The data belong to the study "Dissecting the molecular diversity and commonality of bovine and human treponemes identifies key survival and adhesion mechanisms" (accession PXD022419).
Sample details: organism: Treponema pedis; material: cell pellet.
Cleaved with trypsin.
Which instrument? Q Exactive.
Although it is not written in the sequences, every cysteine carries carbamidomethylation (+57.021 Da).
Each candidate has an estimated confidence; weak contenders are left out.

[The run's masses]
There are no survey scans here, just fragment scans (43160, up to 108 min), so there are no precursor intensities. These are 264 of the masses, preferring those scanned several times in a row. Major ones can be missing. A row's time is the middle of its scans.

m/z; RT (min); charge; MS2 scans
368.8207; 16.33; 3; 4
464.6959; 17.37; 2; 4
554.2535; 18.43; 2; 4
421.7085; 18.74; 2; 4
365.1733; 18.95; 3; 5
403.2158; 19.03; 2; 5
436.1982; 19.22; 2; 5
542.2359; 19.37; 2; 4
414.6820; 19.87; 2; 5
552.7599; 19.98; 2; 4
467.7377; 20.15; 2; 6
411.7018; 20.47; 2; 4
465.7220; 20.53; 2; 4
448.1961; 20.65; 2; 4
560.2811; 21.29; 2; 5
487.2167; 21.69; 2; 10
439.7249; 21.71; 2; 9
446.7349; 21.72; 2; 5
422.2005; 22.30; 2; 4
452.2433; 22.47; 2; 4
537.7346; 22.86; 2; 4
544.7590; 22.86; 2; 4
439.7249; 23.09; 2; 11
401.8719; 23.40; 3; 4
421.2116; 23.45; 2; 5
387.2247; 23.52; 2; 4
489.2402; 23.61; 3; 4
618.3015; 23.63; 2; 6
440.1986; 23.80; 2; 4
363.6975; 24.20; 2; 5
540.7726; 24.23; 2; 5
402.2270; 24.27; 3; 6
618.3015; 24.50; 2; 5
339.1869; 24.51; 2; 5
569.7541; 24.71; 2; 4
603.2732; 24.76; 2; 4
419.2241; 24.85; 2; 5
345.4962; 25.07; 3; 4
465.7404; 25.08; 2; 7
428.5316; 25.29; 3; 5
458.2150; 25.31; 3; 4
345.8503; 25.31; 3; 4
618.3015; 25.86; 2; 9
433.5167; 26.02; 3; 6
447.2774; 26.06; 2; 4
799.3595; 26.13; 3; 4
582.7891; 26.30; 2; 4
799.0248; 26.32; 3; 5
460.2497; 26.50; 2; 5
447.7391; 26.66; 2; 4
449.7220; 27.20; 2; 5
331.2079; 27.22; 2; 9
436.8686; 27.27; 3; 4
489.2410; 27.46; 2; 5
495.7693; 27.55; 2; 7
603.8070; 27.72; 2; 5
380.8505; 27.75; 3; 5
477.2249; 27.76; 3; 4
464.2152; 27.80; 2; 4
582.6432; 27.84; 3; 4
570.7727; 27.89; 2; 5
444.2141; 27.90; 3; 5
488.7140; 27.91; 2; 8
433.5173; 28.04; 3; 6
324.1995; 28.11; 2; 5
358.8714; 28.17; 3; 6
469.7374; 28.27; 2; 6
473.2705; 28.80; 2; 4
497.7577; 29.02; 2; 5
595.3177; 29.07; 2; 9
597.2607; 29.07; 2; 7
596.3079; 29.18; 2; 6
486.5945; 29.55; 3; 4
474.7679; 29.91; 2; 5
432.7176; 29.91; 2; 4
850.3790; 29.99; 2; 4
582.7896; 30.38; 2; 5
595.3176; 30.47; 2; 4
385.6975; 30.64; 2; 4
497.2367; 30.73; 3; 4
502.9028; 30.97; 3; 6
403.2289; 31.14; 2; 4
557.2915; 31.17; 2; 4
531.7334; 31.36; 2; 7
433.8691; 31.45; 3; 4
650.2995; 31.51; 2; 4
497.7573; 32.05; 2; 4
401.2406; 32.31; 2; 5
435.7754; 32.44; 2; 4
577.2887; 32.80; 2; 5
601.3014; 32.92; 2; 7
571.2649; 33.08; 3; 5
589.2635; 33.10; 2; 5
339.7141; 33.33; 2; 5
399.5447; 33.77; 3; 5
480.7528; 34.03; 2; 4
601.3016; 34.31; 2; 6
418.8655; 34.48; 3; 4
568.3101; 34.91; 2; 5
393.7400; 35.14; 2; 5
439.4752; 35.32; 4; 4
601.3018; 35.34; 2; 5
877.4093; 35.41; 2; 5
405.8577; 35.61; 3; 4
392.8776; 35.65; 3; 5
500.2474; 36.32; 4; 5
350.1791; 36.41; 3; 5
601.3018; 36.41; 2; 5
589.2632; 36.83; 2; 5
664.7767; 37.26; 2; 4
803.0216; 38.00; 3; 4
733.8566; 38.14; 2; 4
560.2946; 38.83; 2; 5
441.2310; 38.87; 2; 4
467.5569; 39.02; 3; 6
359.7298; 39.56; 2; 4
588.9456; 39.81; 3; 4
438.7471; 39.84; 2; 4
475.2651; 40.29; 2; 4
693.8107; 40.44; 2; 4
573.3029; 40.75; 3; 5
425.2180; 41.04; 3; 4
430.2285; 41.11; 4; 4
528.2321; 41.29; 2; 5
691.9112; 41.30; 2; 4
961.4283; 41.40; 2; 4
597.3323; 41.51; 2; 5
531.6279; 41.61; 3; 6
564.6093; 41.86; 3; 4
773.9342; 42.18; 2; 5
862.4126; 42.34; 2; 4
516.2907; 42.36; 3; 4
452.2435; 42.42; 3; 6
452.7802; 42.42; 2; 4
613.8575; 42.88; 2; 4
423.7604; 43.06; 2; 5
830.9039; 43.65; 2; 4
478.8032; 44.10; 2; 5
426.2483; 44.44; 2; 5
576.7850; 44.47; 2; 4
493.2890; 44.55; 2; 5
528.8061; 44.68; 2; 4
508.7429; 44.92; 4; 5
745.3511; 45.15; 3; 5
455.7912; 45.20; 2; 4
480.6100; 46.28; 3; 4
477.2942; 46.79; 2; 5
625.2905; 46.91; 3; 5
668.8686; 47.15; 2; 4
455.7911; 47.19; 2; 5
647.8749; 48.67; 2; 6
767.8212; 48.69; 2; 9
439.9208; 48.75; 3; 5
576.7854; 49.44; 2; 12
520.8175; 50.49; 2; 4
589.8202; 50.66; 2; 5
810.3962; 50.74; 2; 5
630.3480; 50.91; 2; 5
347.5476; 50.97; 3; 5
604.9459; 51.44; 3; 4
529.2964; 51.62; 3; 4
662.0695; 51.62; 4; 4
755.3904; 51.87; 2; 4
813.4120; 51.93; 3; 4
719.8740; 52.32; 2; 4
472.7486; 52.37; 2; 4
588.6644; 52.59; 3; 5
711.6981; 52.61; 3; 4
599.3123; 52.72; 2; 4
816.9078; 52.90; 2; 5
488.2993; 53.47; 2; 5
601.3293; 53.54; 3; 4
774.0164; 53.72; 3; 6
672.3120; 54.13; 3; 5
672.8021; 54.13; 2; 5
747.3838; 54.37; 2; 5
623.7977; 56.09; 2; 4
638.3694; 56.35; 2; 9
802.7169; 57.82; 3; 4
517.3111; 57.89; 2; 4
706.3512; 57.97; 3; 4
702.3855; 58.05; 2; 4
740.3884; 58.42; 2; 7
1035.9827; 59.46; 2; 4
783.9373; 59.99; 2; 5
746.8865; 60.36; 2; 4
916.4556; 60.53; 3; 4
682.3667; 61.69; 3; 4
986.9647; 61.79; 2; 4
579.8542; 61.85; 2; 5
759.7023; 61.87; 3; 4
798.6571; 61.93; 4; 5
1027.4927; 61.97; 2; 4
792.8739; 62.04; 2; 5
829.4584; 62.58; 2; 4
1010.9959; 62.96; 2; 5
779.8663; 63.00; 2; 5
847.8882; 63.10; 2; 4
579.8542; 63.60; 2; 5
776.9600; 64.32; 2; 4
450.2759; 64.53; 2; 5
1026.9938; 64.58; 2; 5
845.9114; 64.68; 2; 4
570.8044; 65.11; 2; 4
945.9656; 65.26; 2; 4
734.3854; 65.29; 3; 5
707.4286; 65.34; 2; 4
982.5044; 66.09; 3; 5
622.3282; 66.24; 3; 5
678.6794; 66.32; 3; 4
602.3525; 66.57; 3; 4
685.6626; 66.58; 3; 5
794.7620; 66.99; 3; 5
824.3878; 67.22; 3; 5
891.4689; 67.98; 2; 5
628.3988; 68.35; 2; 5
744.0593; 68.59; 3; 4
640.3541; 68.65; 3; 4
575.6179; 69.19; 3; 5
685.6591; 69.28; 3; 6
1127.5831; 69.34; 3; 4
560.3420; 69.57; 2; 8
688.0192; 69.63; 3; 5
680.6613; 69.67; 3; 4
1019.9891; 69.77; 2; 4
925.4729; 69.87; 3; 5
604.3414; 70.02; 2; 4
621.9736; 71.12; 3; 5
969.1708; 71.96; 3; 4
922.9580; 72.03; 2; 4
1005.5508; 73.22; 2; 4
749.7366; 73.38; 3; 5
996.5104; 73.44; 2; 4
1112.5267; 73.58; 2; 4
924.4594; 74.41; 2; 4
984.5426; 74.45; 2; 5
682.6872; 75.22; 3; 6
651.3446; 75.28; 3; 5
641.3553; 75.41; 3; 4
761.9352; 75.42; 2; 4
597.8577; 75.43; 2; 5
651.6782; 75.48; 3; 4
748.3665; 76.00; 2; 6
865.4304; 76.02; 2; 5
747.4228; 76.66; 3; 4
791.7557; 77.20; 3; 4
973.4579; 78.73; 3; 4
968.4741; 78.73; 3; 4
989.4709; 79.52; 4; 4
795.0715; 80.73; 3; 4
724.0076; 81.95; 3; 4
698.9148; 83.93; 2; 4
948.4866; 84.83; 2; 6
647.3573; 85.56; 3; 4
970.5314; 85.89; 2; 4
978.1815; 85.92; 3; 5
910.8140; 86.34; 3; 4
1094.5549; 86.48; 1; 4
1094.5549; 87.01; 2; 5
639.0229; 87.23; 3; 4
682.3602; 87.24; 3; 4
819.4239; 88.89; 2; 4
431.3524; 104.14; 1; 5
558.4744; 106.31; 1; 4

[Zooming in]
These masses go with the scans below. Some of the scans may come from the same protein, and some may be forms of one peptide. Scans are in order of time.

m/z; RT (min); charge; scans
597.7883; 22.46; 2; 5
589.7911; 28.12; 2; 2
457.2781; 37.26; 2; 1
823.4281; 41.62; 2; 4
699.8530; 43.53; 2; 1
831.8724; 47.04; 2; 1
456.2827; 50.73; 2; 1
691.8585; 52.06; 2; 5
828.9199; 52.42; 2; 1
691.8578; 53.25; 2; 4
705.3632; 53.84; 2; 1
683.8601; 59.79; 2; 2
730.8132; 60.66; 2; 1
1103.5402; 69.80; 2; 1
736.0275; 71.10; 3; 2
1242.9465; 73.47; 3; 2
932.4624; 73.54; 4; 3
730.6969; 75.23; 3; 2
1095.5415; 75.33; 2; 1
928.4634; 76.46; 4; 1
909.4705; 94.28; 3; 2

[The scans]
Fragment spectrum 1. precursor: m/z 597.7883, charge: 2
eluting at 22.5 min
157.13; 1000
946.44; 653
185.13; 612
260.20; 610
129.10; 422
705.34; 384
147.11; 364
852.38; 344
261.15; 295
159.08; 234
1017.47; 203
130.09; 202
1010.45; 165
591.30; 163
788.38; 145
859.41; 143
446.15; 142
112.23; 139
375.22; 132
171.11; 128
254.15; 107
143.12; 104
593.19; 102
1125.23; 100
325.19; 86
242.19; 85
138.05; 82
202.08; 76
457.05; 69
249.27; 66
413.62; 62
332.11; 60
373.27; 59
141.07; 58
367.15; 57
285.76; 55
Putative peptide: IASAM(+15.99)NSEDLK
Confidence: very strong, 99%
Peaks accounted for: {"y1": 147.11, "y2": 260.20, "y3": 375.22, "y5": 591.30, "y6": 705.34, "y7": 852.38, "y9": 1010.45, "b2": 185.13, "y1-H2O": 129.10, "y1-NH3": 130.09, "y2-H2O": 242.19, "y7-CH4SO": 788.38, "y8-CH4SO": 859.41, "b3-H2O": 254.15, "b4-H2O": 325.19, "a2": 157.13, "int AS-H2O": 141.07, "int AS": 159.08, "int NS": 202.08, "int SED": 332.11}

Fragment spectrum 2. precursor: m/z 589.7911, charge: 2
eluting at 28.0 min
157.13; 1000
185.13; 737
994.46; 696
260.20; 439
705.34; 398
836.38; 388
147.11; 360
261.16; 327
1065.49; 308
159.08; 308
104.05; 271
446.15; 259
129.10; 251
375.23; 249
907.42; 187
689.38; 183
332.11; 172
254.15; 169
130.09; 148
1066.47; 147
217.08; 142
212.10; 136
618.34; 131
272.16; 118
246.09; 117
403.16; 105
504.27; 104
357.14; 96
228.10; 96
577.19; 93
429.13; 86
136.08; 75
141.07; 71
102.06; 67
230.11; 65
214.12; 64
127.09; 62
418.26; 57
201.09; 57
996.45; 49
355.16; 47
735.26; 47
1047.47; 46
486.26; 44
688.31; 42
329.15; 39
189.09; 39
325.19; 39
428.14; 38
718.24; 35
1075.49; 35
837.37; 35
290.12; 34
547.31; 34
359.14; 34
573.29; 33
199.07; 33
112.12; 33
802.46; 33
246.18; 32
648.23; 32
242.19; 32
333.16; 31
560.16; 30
Compared with scan 1, this peptide measures about 15.99 Da lighter. The peaks in common include scan 1's b2, y1, y2, y3 and y6. Moved by the same mass: that scan's y7 to 836.38, y9 to 994.46.
Putative peptide: IASAMNSEDLK
Confidence: very strong, 99%
Peaks accounted for: {"y1": 147.11, "y2": 260.20, "y3": 375.23, "y4": 504.27, "y6": 705.34, "y7": 836.38, "y8": 907.42, "y9": 994.46, "y10": 1065.49, "b2": 185.13, "b3": 272.16, "y1-H2O": 129.10, "y1-NH3": 130.09, "y2-H2O": 242.19, "y4-H2O": 486.26, "y5-H2O": 573.29, "y6-NH3": 688.31, "y10-H2O": 1047.47, "b3-H2O": 254.15, "b4-H2O": 325.19, "a2": 157.13, "int AS-H2O": 141.07, "int AS": 159.08, "int SE-CO": 189.09, "int SE-H2O": 199.07, "int ASA-H2O": 212.10, "int SE": 217.08, "int ASA": 230.11, "int MN": 246.09, "int SAM": 290.12, "int SED": 332.11, "int NSED": 446.15, "imm(E)": 102.06, "imm(M)": 104.05}

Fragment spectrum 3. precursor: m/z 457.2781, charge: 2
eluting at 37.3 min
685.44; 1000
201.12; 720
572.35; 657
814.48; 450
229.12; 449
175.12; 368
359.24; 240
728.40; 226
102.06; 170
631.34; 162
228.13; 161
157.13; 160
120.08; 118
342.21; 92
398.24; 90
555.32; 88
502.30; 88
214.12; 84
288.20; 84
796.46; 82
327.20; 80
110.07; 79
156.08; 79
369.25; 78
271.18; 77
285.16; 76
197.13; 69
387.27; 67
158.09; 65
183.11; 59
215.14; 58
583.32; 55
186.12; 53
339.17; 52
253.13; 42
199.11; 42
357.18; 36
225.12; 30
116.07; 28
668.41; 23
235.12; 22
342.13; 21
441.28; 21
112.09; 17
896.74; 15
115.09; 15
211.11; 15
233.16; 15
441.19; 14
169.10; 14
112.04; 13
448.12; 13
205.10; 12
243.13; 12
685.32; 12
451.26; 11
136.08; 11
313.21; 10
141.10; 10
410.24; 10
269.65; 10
Putative peptide: VEINVAIR
Confidence: very strong, 99%
Peaks accounted for: {"y1": 175.12, "y2": 288.20, "y3": 359.24, "y5": 572.35, "y6": 685.44, "y7": 814.48, "b2": 229.12, "y1-NH3": 158.09, "y2-NH3": 271.18, "y3-NH3": 342.21, "y4-NH3": 441.28, "y6-NH3": 668.41, "y7-H2O": 796.46, "b2-H2O": 211.11, "a2": 201.12, "int NV-CO": 186.12, "int NV": 214.12, "int EI-CO": 215.14, "int EI-H2O": 225.12, "int IN": 228.13, "int EI": 243.13, "int NVA": 285.16, "int INV": 327.20, "int EIN-H2O": 339.17, "int EIN": 357.18, "int INVA": 398.24, "imm(E)": 102.06, "imm(R-NH3)": 112.09}

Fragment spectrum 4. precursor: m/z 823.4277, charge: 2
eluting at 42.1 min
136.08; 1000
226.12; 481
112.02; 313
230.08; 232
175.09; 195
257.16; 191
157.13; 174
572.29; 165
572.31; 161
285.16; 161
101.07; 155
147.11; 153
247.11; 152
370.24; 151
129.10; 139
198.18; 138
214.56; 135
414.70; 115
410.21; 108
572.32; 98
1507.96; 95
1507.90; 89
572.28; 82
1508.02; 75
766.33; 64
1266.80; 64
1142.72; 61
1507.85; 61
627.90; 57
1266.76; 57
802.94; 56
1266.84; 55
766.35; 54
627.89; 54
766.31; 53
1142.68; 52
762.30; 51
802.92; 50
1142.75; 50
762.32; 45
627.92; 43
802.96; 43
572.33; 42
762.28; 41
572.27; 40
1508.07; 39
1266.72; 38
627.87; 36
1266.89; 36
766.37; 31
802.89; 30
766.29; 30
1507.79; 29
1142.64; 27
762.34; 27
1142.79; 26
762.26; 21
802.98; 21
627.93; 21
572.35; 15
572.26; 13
Putative peptide: not identified

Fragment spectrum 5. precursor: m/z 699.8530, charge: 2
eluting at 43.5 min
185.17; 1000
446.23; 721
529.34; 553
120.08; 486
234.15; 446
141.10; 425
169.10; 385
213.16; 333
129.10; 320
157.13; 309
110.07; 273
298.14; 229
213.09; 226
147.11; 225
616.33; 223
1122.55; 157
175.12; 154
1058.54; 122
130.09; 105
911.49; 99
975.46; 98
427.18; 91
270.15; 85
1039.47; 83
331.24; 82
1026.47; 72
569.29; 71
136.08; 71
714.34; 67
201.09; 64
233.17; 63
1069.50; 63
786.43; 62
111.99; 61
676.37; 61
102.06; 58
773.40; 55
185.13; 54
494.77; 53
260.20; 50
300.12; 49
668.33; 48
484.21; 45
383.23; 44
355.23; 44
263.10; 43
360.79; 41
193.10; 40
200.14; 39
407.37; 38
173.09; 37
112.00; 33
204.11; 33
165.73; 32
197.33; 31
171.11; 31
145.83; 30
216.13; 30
Putative peptide: VIFDM(+15.99)TM(+15.99)PTALK
Confidence: very strong, 99%
Peaks accounted for: {"y1": 147.11, "y2": 260.20, "y3": 331.24, "y5": 529.34, "y6": 676.37, "y9": 1039.47, "b2": 213.16, "y1-H2O": 129.10, "y1-NH3": 130.09, "y10-CH4SO": 1122.55, "a2": 185.17, "int PTA": 270.15, "int PTAL": 383.23, "imm(F)": 120.08}

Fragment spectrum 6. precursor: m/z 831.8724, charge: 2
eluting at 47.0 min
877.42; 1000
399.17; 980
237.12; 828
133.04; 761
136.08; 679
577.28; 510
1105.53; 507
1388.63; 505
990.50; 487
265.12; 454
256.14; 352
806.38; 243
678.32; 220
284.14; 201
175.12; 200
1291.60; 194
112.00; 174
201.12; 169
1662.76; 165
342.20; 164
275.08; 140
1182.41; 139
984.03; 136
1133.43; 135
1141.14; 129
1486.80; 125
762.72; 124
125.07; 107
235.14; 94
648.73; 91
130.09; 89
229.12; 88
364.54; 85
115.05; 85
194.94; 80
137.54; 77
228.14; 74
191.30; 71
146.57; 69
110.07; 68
Putative peptide: GGCPWDIAQTPSSMR
Confidence: very strong, 99%
Peaks accounted for: {"y1": 175.12, "y5": 577.28, "y6": 678.32, "y7": 806.38, "y8": 877.42, "y9": 990.50, "y10": 1105.53, "y11": 1291.60, "b2": 115.05, "b3": 275.08, "int PWD": 399.17, "imm(C(cam))": 133.04}

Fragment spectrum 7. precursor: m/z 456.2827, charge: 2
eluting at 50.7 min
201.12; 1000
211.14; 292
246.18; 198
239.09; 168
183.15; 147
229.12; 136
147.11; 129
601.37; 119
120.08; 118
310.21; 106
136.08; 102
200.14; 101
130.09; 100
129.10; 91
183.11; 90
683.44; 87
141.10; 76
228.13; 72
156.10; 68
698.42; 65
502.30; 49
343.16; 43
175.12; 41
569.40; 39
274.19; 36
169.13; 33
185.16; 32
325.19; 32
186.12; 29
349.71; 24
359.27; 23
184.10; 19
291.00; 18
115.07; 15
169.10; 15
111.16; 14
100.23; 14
Putative peptide: DLNIPLVK
Confidence: very strong, 98%
Peaks accounted for: {"y1": 147.11, "y2": 246.18, "y3": 359.27, "y5": 569.40, "y6": 683.44, "b2": 229.12, "b3": 343.16, "y1-H2O": 129.10, "y1-NH3": 130.09, "a2": 201.12, "int IP-CO": 183.15, "int LN-CO": 200.14, "int IP": 211.14, "int LN": 228.13, "int PLV": 310.21}

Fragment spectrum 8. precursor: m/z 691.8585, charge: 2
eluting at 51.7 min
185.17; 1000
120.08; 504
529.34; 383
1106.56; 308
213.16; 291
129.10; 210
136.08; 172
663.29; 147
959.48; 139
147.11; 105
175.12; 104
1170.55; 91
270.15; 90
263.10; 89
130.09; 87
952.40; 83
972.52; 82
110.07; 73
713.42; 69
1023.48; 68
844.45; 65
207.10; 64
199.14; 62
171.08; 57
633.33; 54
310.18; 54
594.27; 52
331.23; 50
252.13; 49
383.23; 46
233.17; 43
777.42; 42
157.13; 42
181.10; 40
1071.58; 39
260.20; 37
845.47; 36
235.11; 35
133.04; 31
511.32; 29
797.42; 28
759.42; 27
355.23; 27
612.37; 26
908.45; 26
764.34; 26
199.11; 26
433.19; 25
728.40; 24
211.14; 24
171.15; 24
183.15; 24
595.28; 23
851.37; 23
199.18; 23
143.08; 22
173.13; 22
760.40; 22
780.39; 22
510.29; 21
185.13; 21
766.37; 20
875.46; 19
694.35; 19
Against scan 5, this peptide measures about 15.99 Da lighter. The peaks in common include scan 5's b2, y1, y2, y3 and y5. Moved by the same mass: scan 5's y9 to 1023.48.
Putative peptide: VIFDMTM(+15.99)PTALK
Confidence: very strong, 98%
Peaks accounted for: {"y1": 147.11, "y2": 260.20, "y3": 331.23, "y5": 529.34, "y7": 777.42, "y8": 908.45, "y9": 1023.48, "y10": 1170.55, "b2": 213.16, "y1-H2O": 129.10, "y1-NH3": 130.09, "y5-H2O": 511.32, "y7-CH4SO": 713.42, "y7-H2O": 759.42, "y7-NH3": 760.40, "y10-CH4SO": 1106.56, "a2": 185.17, "int AL-CO": 157.13, "int PT-H2O": 181.10, "int AL": 185.13, "int PT": 199.11, "int FD-CO": 235.11, "int PTA-H2O": 252.13, "int FD": 263.10, "int PTA": 270.15, "int PTAL": 383.23, "imm(F)": 120.08}

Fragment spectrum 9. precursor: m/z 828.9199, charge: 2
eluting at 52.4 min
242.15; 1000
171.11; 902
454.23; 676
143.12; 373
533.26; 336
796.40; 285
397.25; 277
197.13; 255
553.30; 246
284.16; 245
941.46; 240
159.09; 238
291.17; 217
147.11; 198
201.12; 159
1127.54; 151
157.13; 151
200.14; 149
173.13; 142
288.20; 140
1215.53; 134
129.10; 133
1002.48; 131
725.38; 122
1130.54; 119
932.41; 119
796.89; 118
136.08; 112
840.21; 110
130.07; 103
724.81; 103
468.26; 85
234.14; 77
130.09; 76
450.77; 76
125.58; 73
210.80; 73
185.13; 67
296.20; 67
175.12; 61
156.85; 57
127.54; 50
Putative peptide: GLALSSWSETAVYGSK via the M+1 peak
Confidence: very strong, 99%
Peaks accounted for: {"y1": 147.11, "y2": 234.14, "y3": 291.17, "y4": 454.23, "y5": 553.30, "y7": 725.38, "y9": 941.46, "y10": 1127.54, "b2": 171.11, "b3": 242.15, "y1-H2O": 129.10, "y1-NH3": 130.09, "a2": 143.12, "int LA-CO": 157.13, "int LS-CO": 173.13, "int LA": 185.13, "int LS": 201.12, "imm(Y)": 136.08, "imm(W)": 159.09}

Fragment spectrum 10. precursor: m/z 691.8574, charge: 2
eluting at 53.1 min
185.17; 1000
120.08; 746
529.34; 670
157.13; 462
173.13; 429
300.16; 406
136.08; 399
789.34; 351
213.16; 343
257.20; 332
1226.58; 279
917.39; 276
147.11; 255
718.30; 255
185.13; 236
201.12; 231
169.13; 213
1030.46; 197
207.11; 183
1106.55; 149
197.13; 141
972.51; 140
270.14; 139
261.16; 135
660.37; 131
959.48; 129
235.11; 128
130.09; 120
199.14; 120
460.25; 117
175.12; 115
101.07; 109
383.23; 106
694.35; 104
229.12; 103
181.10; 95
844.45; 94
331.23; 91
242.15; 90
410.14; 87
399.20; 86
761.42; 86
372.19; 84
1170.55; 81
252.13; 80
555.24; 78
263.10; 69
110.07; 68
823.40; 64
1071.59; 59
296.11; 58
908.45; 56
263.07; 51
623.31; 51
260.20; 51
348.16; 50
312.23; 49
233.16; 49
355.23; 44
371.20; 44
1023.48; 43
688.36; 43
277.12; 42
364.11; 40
Same precursor as scan 8. A modification may sit on another residue here, which would move the fragments between the two sites. Recurring here: that scan's b2, y1, y2, y3, y5, y8, y9 and y10.
Putative peptide: VIFDM(+15.99)TMPTALK
Confidence: very strong, 99%
Peaks accounted for: {"y1": 147.11, "y2": 260.20, "y3": 331.23, "y5": 529.34, "y6": 660.37, "y7": 761.42, "y8": 908.45, "y9": 1023.48, "y10": 1170.55, "b2": 213.16, "y1-NH3": 130.09, "y10-CH4SO": 1106.55, "a2": 185.17, "int PTA-H2O": 252.13, "int PTA": 270.14, "int DM(+15.99)T": 364.11, "int PTAL": 383.23, "int FDM(+15.99)": 410.14, "imm(F)": 120.08}
Probably co-isolated: AIDLFEAYAQNK/2 at m/z 691.85, with b2 185.13, y2 261.16, b3 300.16, y4 460.25, y5 623.31, y6 694.35, y7 823.40

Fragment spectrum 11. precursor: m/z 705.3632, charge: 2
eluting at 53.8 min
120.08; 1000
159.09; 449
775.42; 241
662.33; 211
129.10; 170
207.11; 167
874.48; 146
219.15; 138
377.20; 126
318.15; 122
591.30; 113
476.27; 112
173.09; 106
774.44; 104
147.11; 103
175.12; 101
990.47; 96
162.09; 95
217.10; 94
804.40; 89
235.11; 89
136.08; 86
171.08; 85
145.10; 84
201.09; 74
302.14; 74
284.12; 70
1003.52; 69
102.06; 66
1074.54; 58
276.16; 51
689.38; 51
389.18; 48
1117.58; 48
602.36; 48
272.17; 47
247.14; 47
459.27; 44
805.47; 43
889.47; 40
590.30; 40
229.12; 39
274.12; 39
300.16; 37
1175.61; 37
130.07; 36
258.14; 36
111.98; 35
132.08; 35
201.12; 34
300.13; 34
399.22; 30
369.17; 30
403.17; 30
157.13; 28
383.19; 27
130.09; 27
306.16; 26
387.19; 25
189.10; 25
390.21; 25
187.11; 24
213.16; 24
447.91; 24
Putative peptide: FSTAEVIADVTEK
Confidence: very strong, 99%
Peaks accounted for: {"y1": 147.11, "y2": 276.16, "y3": 377.20, "y4": 476.27, "y5": 591.30, "y6": 662.33, "y7": 775.42, "y8": 874.48, "y9": 1003.52, "y11": 1175.61, "b2": 235.11, "y1-H2O": 129.10, "y1-NH3": 130.09, "y2-H2O": 258.14, "b2-H2O": 217.10, "b3-H2O": 318.15, "b4-H2O": 389.18, "a2": 207.11, "int TA-CO": 145.10, "int TA": 173.09, "int AE": 201.09, "int VT": 201.12, "int VI": 213.16, "int EV": 229.12, "int TAE-H2O": 284.12, "int TAE": 302.14, "int ADVT": 387.19, "int VIAD": 399.22, "imm(E)": 102.06, "imm(F)": 120.08}

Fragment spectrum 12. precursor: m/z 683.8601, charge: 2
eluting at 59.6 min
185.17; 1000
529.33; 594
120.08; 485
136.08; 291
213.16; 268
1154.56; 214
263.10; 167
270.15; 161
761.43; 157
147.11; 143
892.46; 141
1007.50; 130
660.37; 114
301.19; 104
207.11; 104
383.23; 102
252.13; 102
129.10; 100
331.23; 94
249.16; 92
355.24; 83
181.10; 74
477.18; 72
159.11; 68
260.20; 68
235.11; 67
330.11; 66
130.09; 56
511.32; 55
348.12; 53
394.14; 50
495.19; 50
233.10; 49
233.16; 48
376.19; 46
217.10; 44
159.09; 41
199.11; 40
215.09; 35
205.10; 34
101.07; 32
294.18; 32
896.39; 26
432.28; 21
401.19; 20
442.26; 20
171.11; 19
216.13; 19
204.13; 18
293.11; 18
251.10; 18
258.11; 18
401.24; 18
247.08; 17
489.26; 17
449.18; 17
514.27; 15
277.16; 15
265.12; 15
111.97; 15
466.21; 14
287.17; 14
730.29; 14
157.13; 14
Compared with scan 10, the neutral mass is about 15.99 Da lighter. Shared peaks include scan 10's b2, y1, y2, y3, y5, y6 and y7. Moved by the same mass: that scan's y8 to 892.46, y9 to 1007.50, y10 to 1154.56.
Putative peptide: VIFDMTMPTALK
Confidence: very strong, 99%
Peaks accounted for: {"y1": 147.11, "y2": 260.20, "y3": 331.23, "y4": 432.28, "y5": 529.33, "y6": 660.37, "y7": 761.43, "y8": 892.46, "y9": 1007.50, "y10": 1154.56, "b2": 213.16, "y1-H2O": 129.10, "y1-NH3": 130.09, "y5-H2O": 511.32, "a2": 185.17, "int PT-CO": 171.11, "int PT-H2O": 181.10, "int PT": 199.11, "int MT-CO": 205.10, "int MT-H2O": 215.09, "int MT": 233.10, "int FD-CO": 235.11, "int DM": 247.08, "int PTA-H2O": 252.13, "int FD": 263.10, "int PTA": 270.15, "int DMT-H2O": 330.11, "int DMT": 348.12, "int IFD": 376.19, "int PTAL": 383.23, "int FDM": 394.14, "int MPTA": 401.19, "int FDMT": 495.19, "imm(F)": 120.08}

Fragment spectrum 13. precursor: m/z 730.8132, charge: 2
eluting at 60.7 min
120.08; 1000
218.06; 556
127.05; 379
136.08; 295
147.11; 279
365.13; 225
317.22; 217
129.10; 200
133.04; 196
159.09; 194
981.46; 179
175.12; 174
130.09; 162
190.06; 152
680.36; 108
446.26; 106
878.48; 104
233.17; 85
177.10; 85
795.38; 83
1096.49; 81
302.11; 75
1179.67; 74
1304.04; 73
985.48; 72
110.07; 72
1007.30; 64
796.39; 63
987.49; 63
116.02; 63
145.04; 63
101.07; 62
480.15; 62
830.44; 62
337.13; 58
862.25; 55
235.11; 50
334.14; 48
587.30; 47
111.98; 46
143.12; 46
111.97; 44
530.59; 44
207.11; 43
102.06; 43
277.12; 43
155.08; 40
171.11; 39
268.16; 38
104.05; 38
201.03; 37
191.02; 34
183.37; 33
Putative peptide: CGFDWDSFEGIK
Confidence: very strong, 99%
Peaks accounted for: {"y1": 147.11, "y3": 317.22, "y4": 446.26, "y6": 680.36, "y7": 795.38, "y8": 981.46, "y9": 1096.49, "b2": 218.06, "b3": 365.13, "b4": 480.15, "y1-H2O": 129.10, "y1-NH3": 130.09, "a1": 133.04, "a2": 190.06, "a3": 337.13, "int GI-CO": 143.12, "int GI": 171.11, "int SF-CO": 207.11, "int SF": 235.11, "int FE": 277.12, "int DW": 302.11, "int FEG": 334.14, "imm(E)": 102.06, "imm(F)": 120.08, "imm(W)": 159.09}

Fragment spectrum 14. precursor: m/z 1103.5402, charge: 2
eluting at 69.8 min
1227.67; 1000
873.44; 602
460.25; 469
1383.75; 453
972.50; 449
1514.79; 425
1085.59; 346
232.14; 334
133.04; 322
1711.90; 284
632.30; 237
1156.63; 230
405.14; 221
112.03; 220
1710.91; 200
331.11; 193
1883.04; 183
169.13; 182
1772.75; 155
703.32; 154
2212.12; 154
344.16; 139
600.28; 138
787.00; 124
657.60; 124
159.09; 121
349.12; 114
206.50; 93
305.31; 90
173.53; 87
Putative peptide: STCM(+15.99)PVMGVAAIVGLAGDVEGR
Confidence: very strong, 99%
Peaks accounted for: {"y2": 232.14, "y4": 460.25, "y6": 632.30, "y9": 873.44, "y10": 972.50, "y11": 1085.59, "y12": 1156.63, "y13": 1227.67, "y15": 1383.75, "y16": 1514.79, "y18": 1710.91, "b3": 349.12, "b3-H2O": 331.11, "int M(+15.99)PV": 344.16, "imm(C(cam))": 133.04, "y18 iso1": 1711.90}

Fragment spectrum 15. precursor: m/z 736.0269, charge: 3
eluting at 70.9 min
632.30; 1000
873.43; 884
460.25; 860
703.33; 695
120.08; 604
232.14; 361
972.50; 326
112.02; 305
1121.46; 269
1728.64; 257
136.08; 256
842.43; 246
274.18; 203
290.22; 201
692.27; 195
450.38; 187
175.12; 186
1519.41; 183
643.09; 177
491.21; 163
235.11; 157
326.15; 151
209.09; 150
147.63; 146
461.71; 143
The same neutral mass as scan 14, at another charge. Recurring here: scan 14's y2, y4, y6, y9 and y10.
Putative peptide: STCM(+15.99)PVMGVAAIVGLAGDVEGR
Confidence: strong, 85%
Could also be: none of these - very weak, 15%
Peaks accounted for: {"y1": 175.12, "y2": 232.14, "y4": 460.25, "y6": 632.30, "y7": 703.33, "y9": 873.43, "y10": 972.50, "b6": 692.27, "b11": 1121.46}

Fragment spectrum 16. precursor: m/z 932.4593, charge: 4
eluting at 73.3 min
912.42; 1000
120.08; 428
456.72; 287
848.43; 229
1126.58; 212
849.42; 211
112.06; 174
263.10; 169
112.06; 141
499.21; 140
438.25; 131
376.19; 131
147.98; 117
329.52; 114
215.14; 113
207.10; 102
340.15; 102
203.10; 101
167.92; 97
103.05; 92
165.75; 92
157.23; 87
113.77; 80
Putative peptide: FDLTPPALFSGDNMQISNNNIEALIVPM(+15.99)ETPHGK
Confidence: weak, 60%
Could also be: none of these - weak, 40%
Peaks accounted for: {"y4": 438.25, "y8": 912.42, "y8²⁺": 456.72, "b2": 263.10, "b3": 376.19, "y8-CH4SO": 848.43, "int LT": 215.14, "imm(F)": 120.08}

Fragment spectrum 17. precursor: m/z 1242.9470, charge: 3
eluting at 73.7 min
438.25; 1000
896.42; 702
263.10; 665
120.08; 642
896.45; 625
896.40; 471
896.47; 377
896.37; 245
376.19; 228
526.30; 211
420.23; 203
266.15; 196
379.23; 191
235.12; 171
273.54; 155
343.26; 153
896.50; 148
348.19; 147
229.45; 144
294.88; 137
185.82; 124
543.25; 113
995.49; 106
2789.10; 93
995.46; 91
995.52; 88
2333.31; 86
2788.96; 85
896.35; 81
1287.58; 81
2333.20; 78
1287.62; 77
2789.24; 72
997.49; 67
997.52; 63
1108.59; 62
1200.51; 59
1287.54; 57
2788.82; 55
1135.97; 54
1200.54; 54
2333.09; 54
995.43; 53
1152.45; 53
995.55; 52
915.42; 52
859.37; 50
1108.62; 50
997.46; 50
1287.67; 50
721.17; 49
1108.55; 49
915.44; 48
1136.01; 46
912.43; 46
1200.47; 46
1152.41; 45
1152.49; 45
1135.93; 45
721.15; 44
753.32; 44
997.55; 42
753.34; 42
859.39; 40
Putative peptide: FDLTPPALFSGDNM(+15.99)QISNNNIEALIVPMETPHGK
Confidence: weak, 60%
Could also be: none of these - weak, 40%
Peaks accounted for: {"y4": 438.25, "y8": 896.42, "y9": 995.49, "y10": 1108.59, "b2": 263.10, "b3": 376.19, "y4-H2O": 420.23, "a3": 348.19, "int PPA": 266.15, "int PPAL": 379.23, "int PPALF": 526.30, "imm(F)": 120.08}

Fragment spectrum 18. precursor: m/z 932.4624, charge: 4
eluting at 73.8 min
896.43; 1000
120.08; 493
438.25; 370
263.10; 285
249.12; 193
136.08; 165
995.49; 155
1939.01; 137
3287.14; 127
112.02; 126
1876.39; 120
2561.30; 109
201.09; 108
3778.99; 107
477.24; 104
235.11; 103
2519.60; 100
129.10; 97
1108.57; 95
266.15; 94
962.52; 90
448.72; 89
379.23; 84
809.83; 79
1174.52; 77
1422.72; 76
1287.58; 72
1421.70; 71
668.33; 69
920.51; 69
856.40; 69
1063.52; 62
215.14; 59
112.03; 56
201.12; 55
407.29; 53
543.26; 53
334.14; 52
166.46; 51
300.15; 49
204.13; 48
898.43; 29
Putative peptide: FDLTPPALFSGDNM(+15.99)QISNNNIEALIVPMETPHGK
Confidence: weak, 60%
Could also be: none of these - weak, 40%
Peaks accounted for: {"y2": 204.13, "y4": 438.25, "y6": 668.33, "y8": 896.43, "y8²⁺": 448.72, "y9": 995.49, "y10": 1108.57, "b2": 263.10, "b4": 477.24, "y1-H2O": 129.10, "a2": 235.11, "int EA": 201.09, "int IS": 201.12, "int LT": 215.14, "int PPA": 266.15, "int PPAL": 379.23, "imm(F)": 120.08}

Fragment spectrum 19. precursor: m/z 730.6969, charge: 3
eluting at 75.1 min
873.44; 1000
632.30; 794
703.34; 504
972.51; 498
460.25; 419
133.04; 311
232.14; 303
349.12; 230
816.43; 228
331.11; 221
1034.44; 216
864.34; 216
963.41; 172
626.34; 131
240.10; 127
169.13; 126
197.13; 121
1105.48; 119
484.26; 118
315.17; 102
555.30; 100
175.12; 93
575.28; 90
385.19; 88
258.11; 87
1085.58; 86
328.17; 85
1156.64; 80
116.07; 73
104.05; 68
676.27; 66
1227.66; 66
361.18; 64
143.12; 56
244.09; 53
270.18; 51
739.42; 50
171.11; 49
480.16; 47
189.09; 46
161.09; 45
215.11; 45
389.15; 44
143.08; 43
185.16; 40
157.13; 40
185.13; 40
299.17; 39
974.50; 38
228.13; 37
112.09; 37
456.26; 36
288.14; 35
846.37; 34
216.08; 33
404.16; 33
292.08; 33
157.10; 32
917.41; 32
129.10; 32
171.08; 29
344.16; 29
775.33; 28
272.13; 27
Compared with scan 15, this peptide measures about 15.99 Da lighter. Recurring here: scan 15's y1, y2, y4, y6, y7, y9 and y10. Shifted by that mass: scan 15's b6 to 676.27, b11 to 1105.48.
Putative peptide: STCMPVMGVAAIVGLAGDVEGR
Confidence: very strong, 99%
Peaks accounted for: {"y1": 175.12, "y2": 232.14, "y3": 361.18, "y4": 460.25, "y5": 575.28, "y6": 632.30, "y7": 703.34, "y8": 816.43, "y9": 873.44, "y10": 972.51, "y11": 1085.58, "y12": 1156.64, "y13": 1227.66, "b2": 189.09, "b3": 349.12, "b4": 480.16, "b6": 676.27, "b8": 864.34, "b9": 963.41, "b10": 1034.44, "b11": 1105.48, "y2-NH3": 215.11, "y3-NH3": 344.16, "b2-H2O": 171.08, "b3-H2O": 331.11, "a2": 161.09, "int GV-CO": 129.10, "int AA": 143.08, "int VA-CO": 143.12, "int GV": 157.10, "int AI-CO": 157.13, "int PV-CO": 169.13, "int VA": 171.11, "int AI": 185.13, "int PV": 197.13, "int GVA": 228.13, "int AGD": 244.09, "int IVG": 270.18, "int GDV": 272.13, "int VMG": 288.14, "int CM": 292.08, "int GVAA": 299.17, "int MPV": 328.17, "int PVMG": 385.19, "int PVMGV": 484.26, "int PVMGVA": 555.30, "imm(M)": 104.05, "imm(R-NH3)": 112.09, "imm(C(cam))": 133.04}

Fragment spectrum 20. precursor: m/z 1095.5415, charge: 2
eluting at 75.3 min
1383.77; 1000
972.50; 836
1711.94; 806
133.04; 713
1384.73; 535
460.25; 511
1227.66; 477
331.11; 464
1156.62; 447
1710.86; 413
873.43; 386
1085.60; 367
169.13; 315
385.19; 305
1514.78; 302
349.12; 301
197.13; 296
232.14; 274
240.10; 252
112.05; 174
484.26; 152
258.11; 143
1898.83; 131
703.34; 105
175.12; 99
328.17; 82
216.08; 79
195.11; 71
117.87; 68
Same neutral mass as scan 19, in a different charge state and at about the same time. Shared peaks include that scan's y2, y4, y7, y9, y10, y11, y12 and y13.
Putative peptide: STCMPVMGVAAIVGLAGDVEGR
Confidence: very strong, 99%
Peaks accounted for: {"y1": 175.12, "y2": 232.14, "y4": 460.25, "y7": 703.34, "y9": 873.43, "y10": 972.50, "y11": 1085.60, "y12": 1156.62, "y13": 1227.66, "y15": 1383.77, "y16": 1514.78, "b3": 349.12, "b3-H2O": 331.11, "int PV-CO": 169.13, "int PV": 197.13, "int MPV": 328.17, "int PVMG": 385.19, "int PVMGV": 484.26, "imm(C(cam))": 133.04}

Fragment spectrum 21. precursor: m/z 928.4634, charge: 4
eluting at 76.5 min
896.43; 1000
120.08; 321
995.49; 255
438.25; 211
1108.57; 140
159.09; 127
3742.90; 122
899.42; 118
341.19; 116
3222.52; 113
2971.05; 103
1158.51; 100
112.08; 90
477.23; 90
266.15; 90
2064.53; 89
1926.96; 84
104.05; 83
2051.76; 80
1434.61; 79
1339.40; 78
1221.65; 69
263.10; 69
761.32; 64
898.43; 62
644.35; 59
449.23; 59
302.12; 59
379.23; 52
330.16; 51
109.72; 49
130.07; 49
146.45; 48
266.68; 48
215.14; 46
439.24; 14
Putative peptide: FDLTPPALFSGDNMQISNNNIEALIVPMETPHGK
Confidence: weak, 60%
Could also be: none of these - weak, 40%
Peaks accounted for: {"y3": 341.19, "y4": 438.25, "y8": 896.43, "y9": 995.49, "y10": 1108.57, "y11": 1221.65, "b2": 263.10, "b4": 477.23, "int LT": 215.14, "int PPA": 266.15, "int PPAL": 379.23, "imm(M)": 104.05, "imm(F)": 120.08}

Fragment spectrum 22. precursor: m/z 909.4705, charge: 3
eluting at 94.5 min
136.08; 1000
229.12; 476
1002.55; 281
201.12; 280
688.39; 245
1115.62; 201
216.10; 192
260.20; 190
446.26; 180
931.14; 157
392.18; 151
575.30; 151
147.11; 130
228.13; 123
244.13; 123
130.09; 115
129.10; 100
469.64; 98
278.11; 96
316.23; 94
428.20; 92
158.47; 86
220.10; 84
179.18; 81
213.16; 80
Putative peptide: VEYINPFSEAAYNILSQVLEGEIK
Confidence: strong, 90%
Peaks accounted for: {"y1": 147.11, "y2": 260.20, "y4": 446.26, "y5": 575.30, "y6": 688.39, "y9": 1002.55, "y10": 1115.62, "b2": 229.12, "b3": 392.18, "y1-H2O": 129.10, "y1-NH3": 130.09, "a2": 201.12, "int VL": 213.16, "int SQ": 216.10, "int IN": 228.13, "int YN": 278.11, "imm(Y)": 136.08}

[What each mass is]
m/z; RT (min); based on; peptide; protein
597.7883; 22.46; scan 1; IASAM(+15.99)NSEDLK; cheX
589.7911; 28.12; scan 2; IASAMNSEDLK; cheX
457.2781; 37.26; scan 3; VEINVAIR; cheX
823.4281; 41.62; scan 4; no label; -
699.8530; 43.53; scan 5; VIFDM(+15.99)TM(+15.99)PTALK; cheX
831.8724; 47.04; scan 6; GGCPWDIAQTPSSMR; Nucleoside triphosphate pyrophosphohydrolase MazG (S6A8N9)
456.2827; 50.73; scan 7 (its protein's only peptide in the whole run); DLNIPLVK; Putative glycoside hydrolase family protein (S5ZNP6) (rests on one peptide)
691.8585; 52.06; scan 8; VIFDMTM(+15.99)PTALK; cheX
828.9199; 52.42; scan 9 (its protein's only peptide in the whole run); GLALSSWSETAVYGSK via the M+1 peak; Putative glycoside hydrolase family protein (S5ZNP6) (rests on one peptide)
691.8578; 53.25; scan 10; VIFDM(+15.99)TMPTALK; cheX
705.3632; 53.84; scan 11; FSTAEVIADVTEK; Nucleoside triphosphate pyrophosphohydrolase MazG (S6A8N9)
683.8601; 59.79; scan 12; VIFDMTMPTALK; cheX
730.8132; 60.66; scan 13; CGFDWDSFEGIK; Nucleoside triphosphate pyrophosphohydrolase MazG (S6A8N9)
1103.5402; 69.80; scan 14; STCM(+15.99)PVMGVAAIVGLAGDVEGR; cheX
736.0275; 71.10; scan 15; STCM(+15.99)PVMGVAAIVGLAGDVEGR; cheX
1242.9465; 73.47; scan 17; FDLTPPALFSGDNM(+15.99)QISNNNIEALIVPMETPHGK (uncertain); cheX, if the peptide is right
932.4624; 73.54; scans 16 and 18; FDLTPPALFSGDNM(+15.99)QISNNNIEALIVPMETPHGK (uncertain); cheX, if the peptide is right
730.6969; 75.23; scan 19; STCMPVMGVAAIVGLAGDVEGR; cheX
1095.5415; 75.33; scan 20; STCMPVMGVAAIVGLAGDVEGR; cheX
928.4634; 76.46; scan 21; FDLTPPALFSGDNMQISNNNIEALIVPMETPHGK (uncertain); cheX, if the peptide is right
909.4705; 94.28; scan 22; VEYINPFSEAAYNILSQVLEGEIK; cheX

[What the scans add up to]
- Scans 1, 2, 3, 5, 8, 10, 12, 14, 15, 19, 20 and 22: 5 peptides of Chemotaxis protein CheX (cheX, S5ZTX7, Treponema pedis). These scans cover residues 3-26, 34-78 and 144-151 of its 154 residues. Scans 16, 17, 18 and 21 may belong here too.
- Scans 6, 11 and 13: 3 peptides of Nucleoside triphosphate pyrophosphohydrolase MazG (TPE_1677, S6A8N9, Treponema pedis). These scans cover residues 24-38, 91-103 and 179-190 of its 285 residues.
- Scans 7 and 9: 2 peptides of Putative glycoside hydrolase family protein (TPE_1743, S5ZNP6, Treponema pedis). These scans cover residues 373-380 and 416-431 of its 579 residues.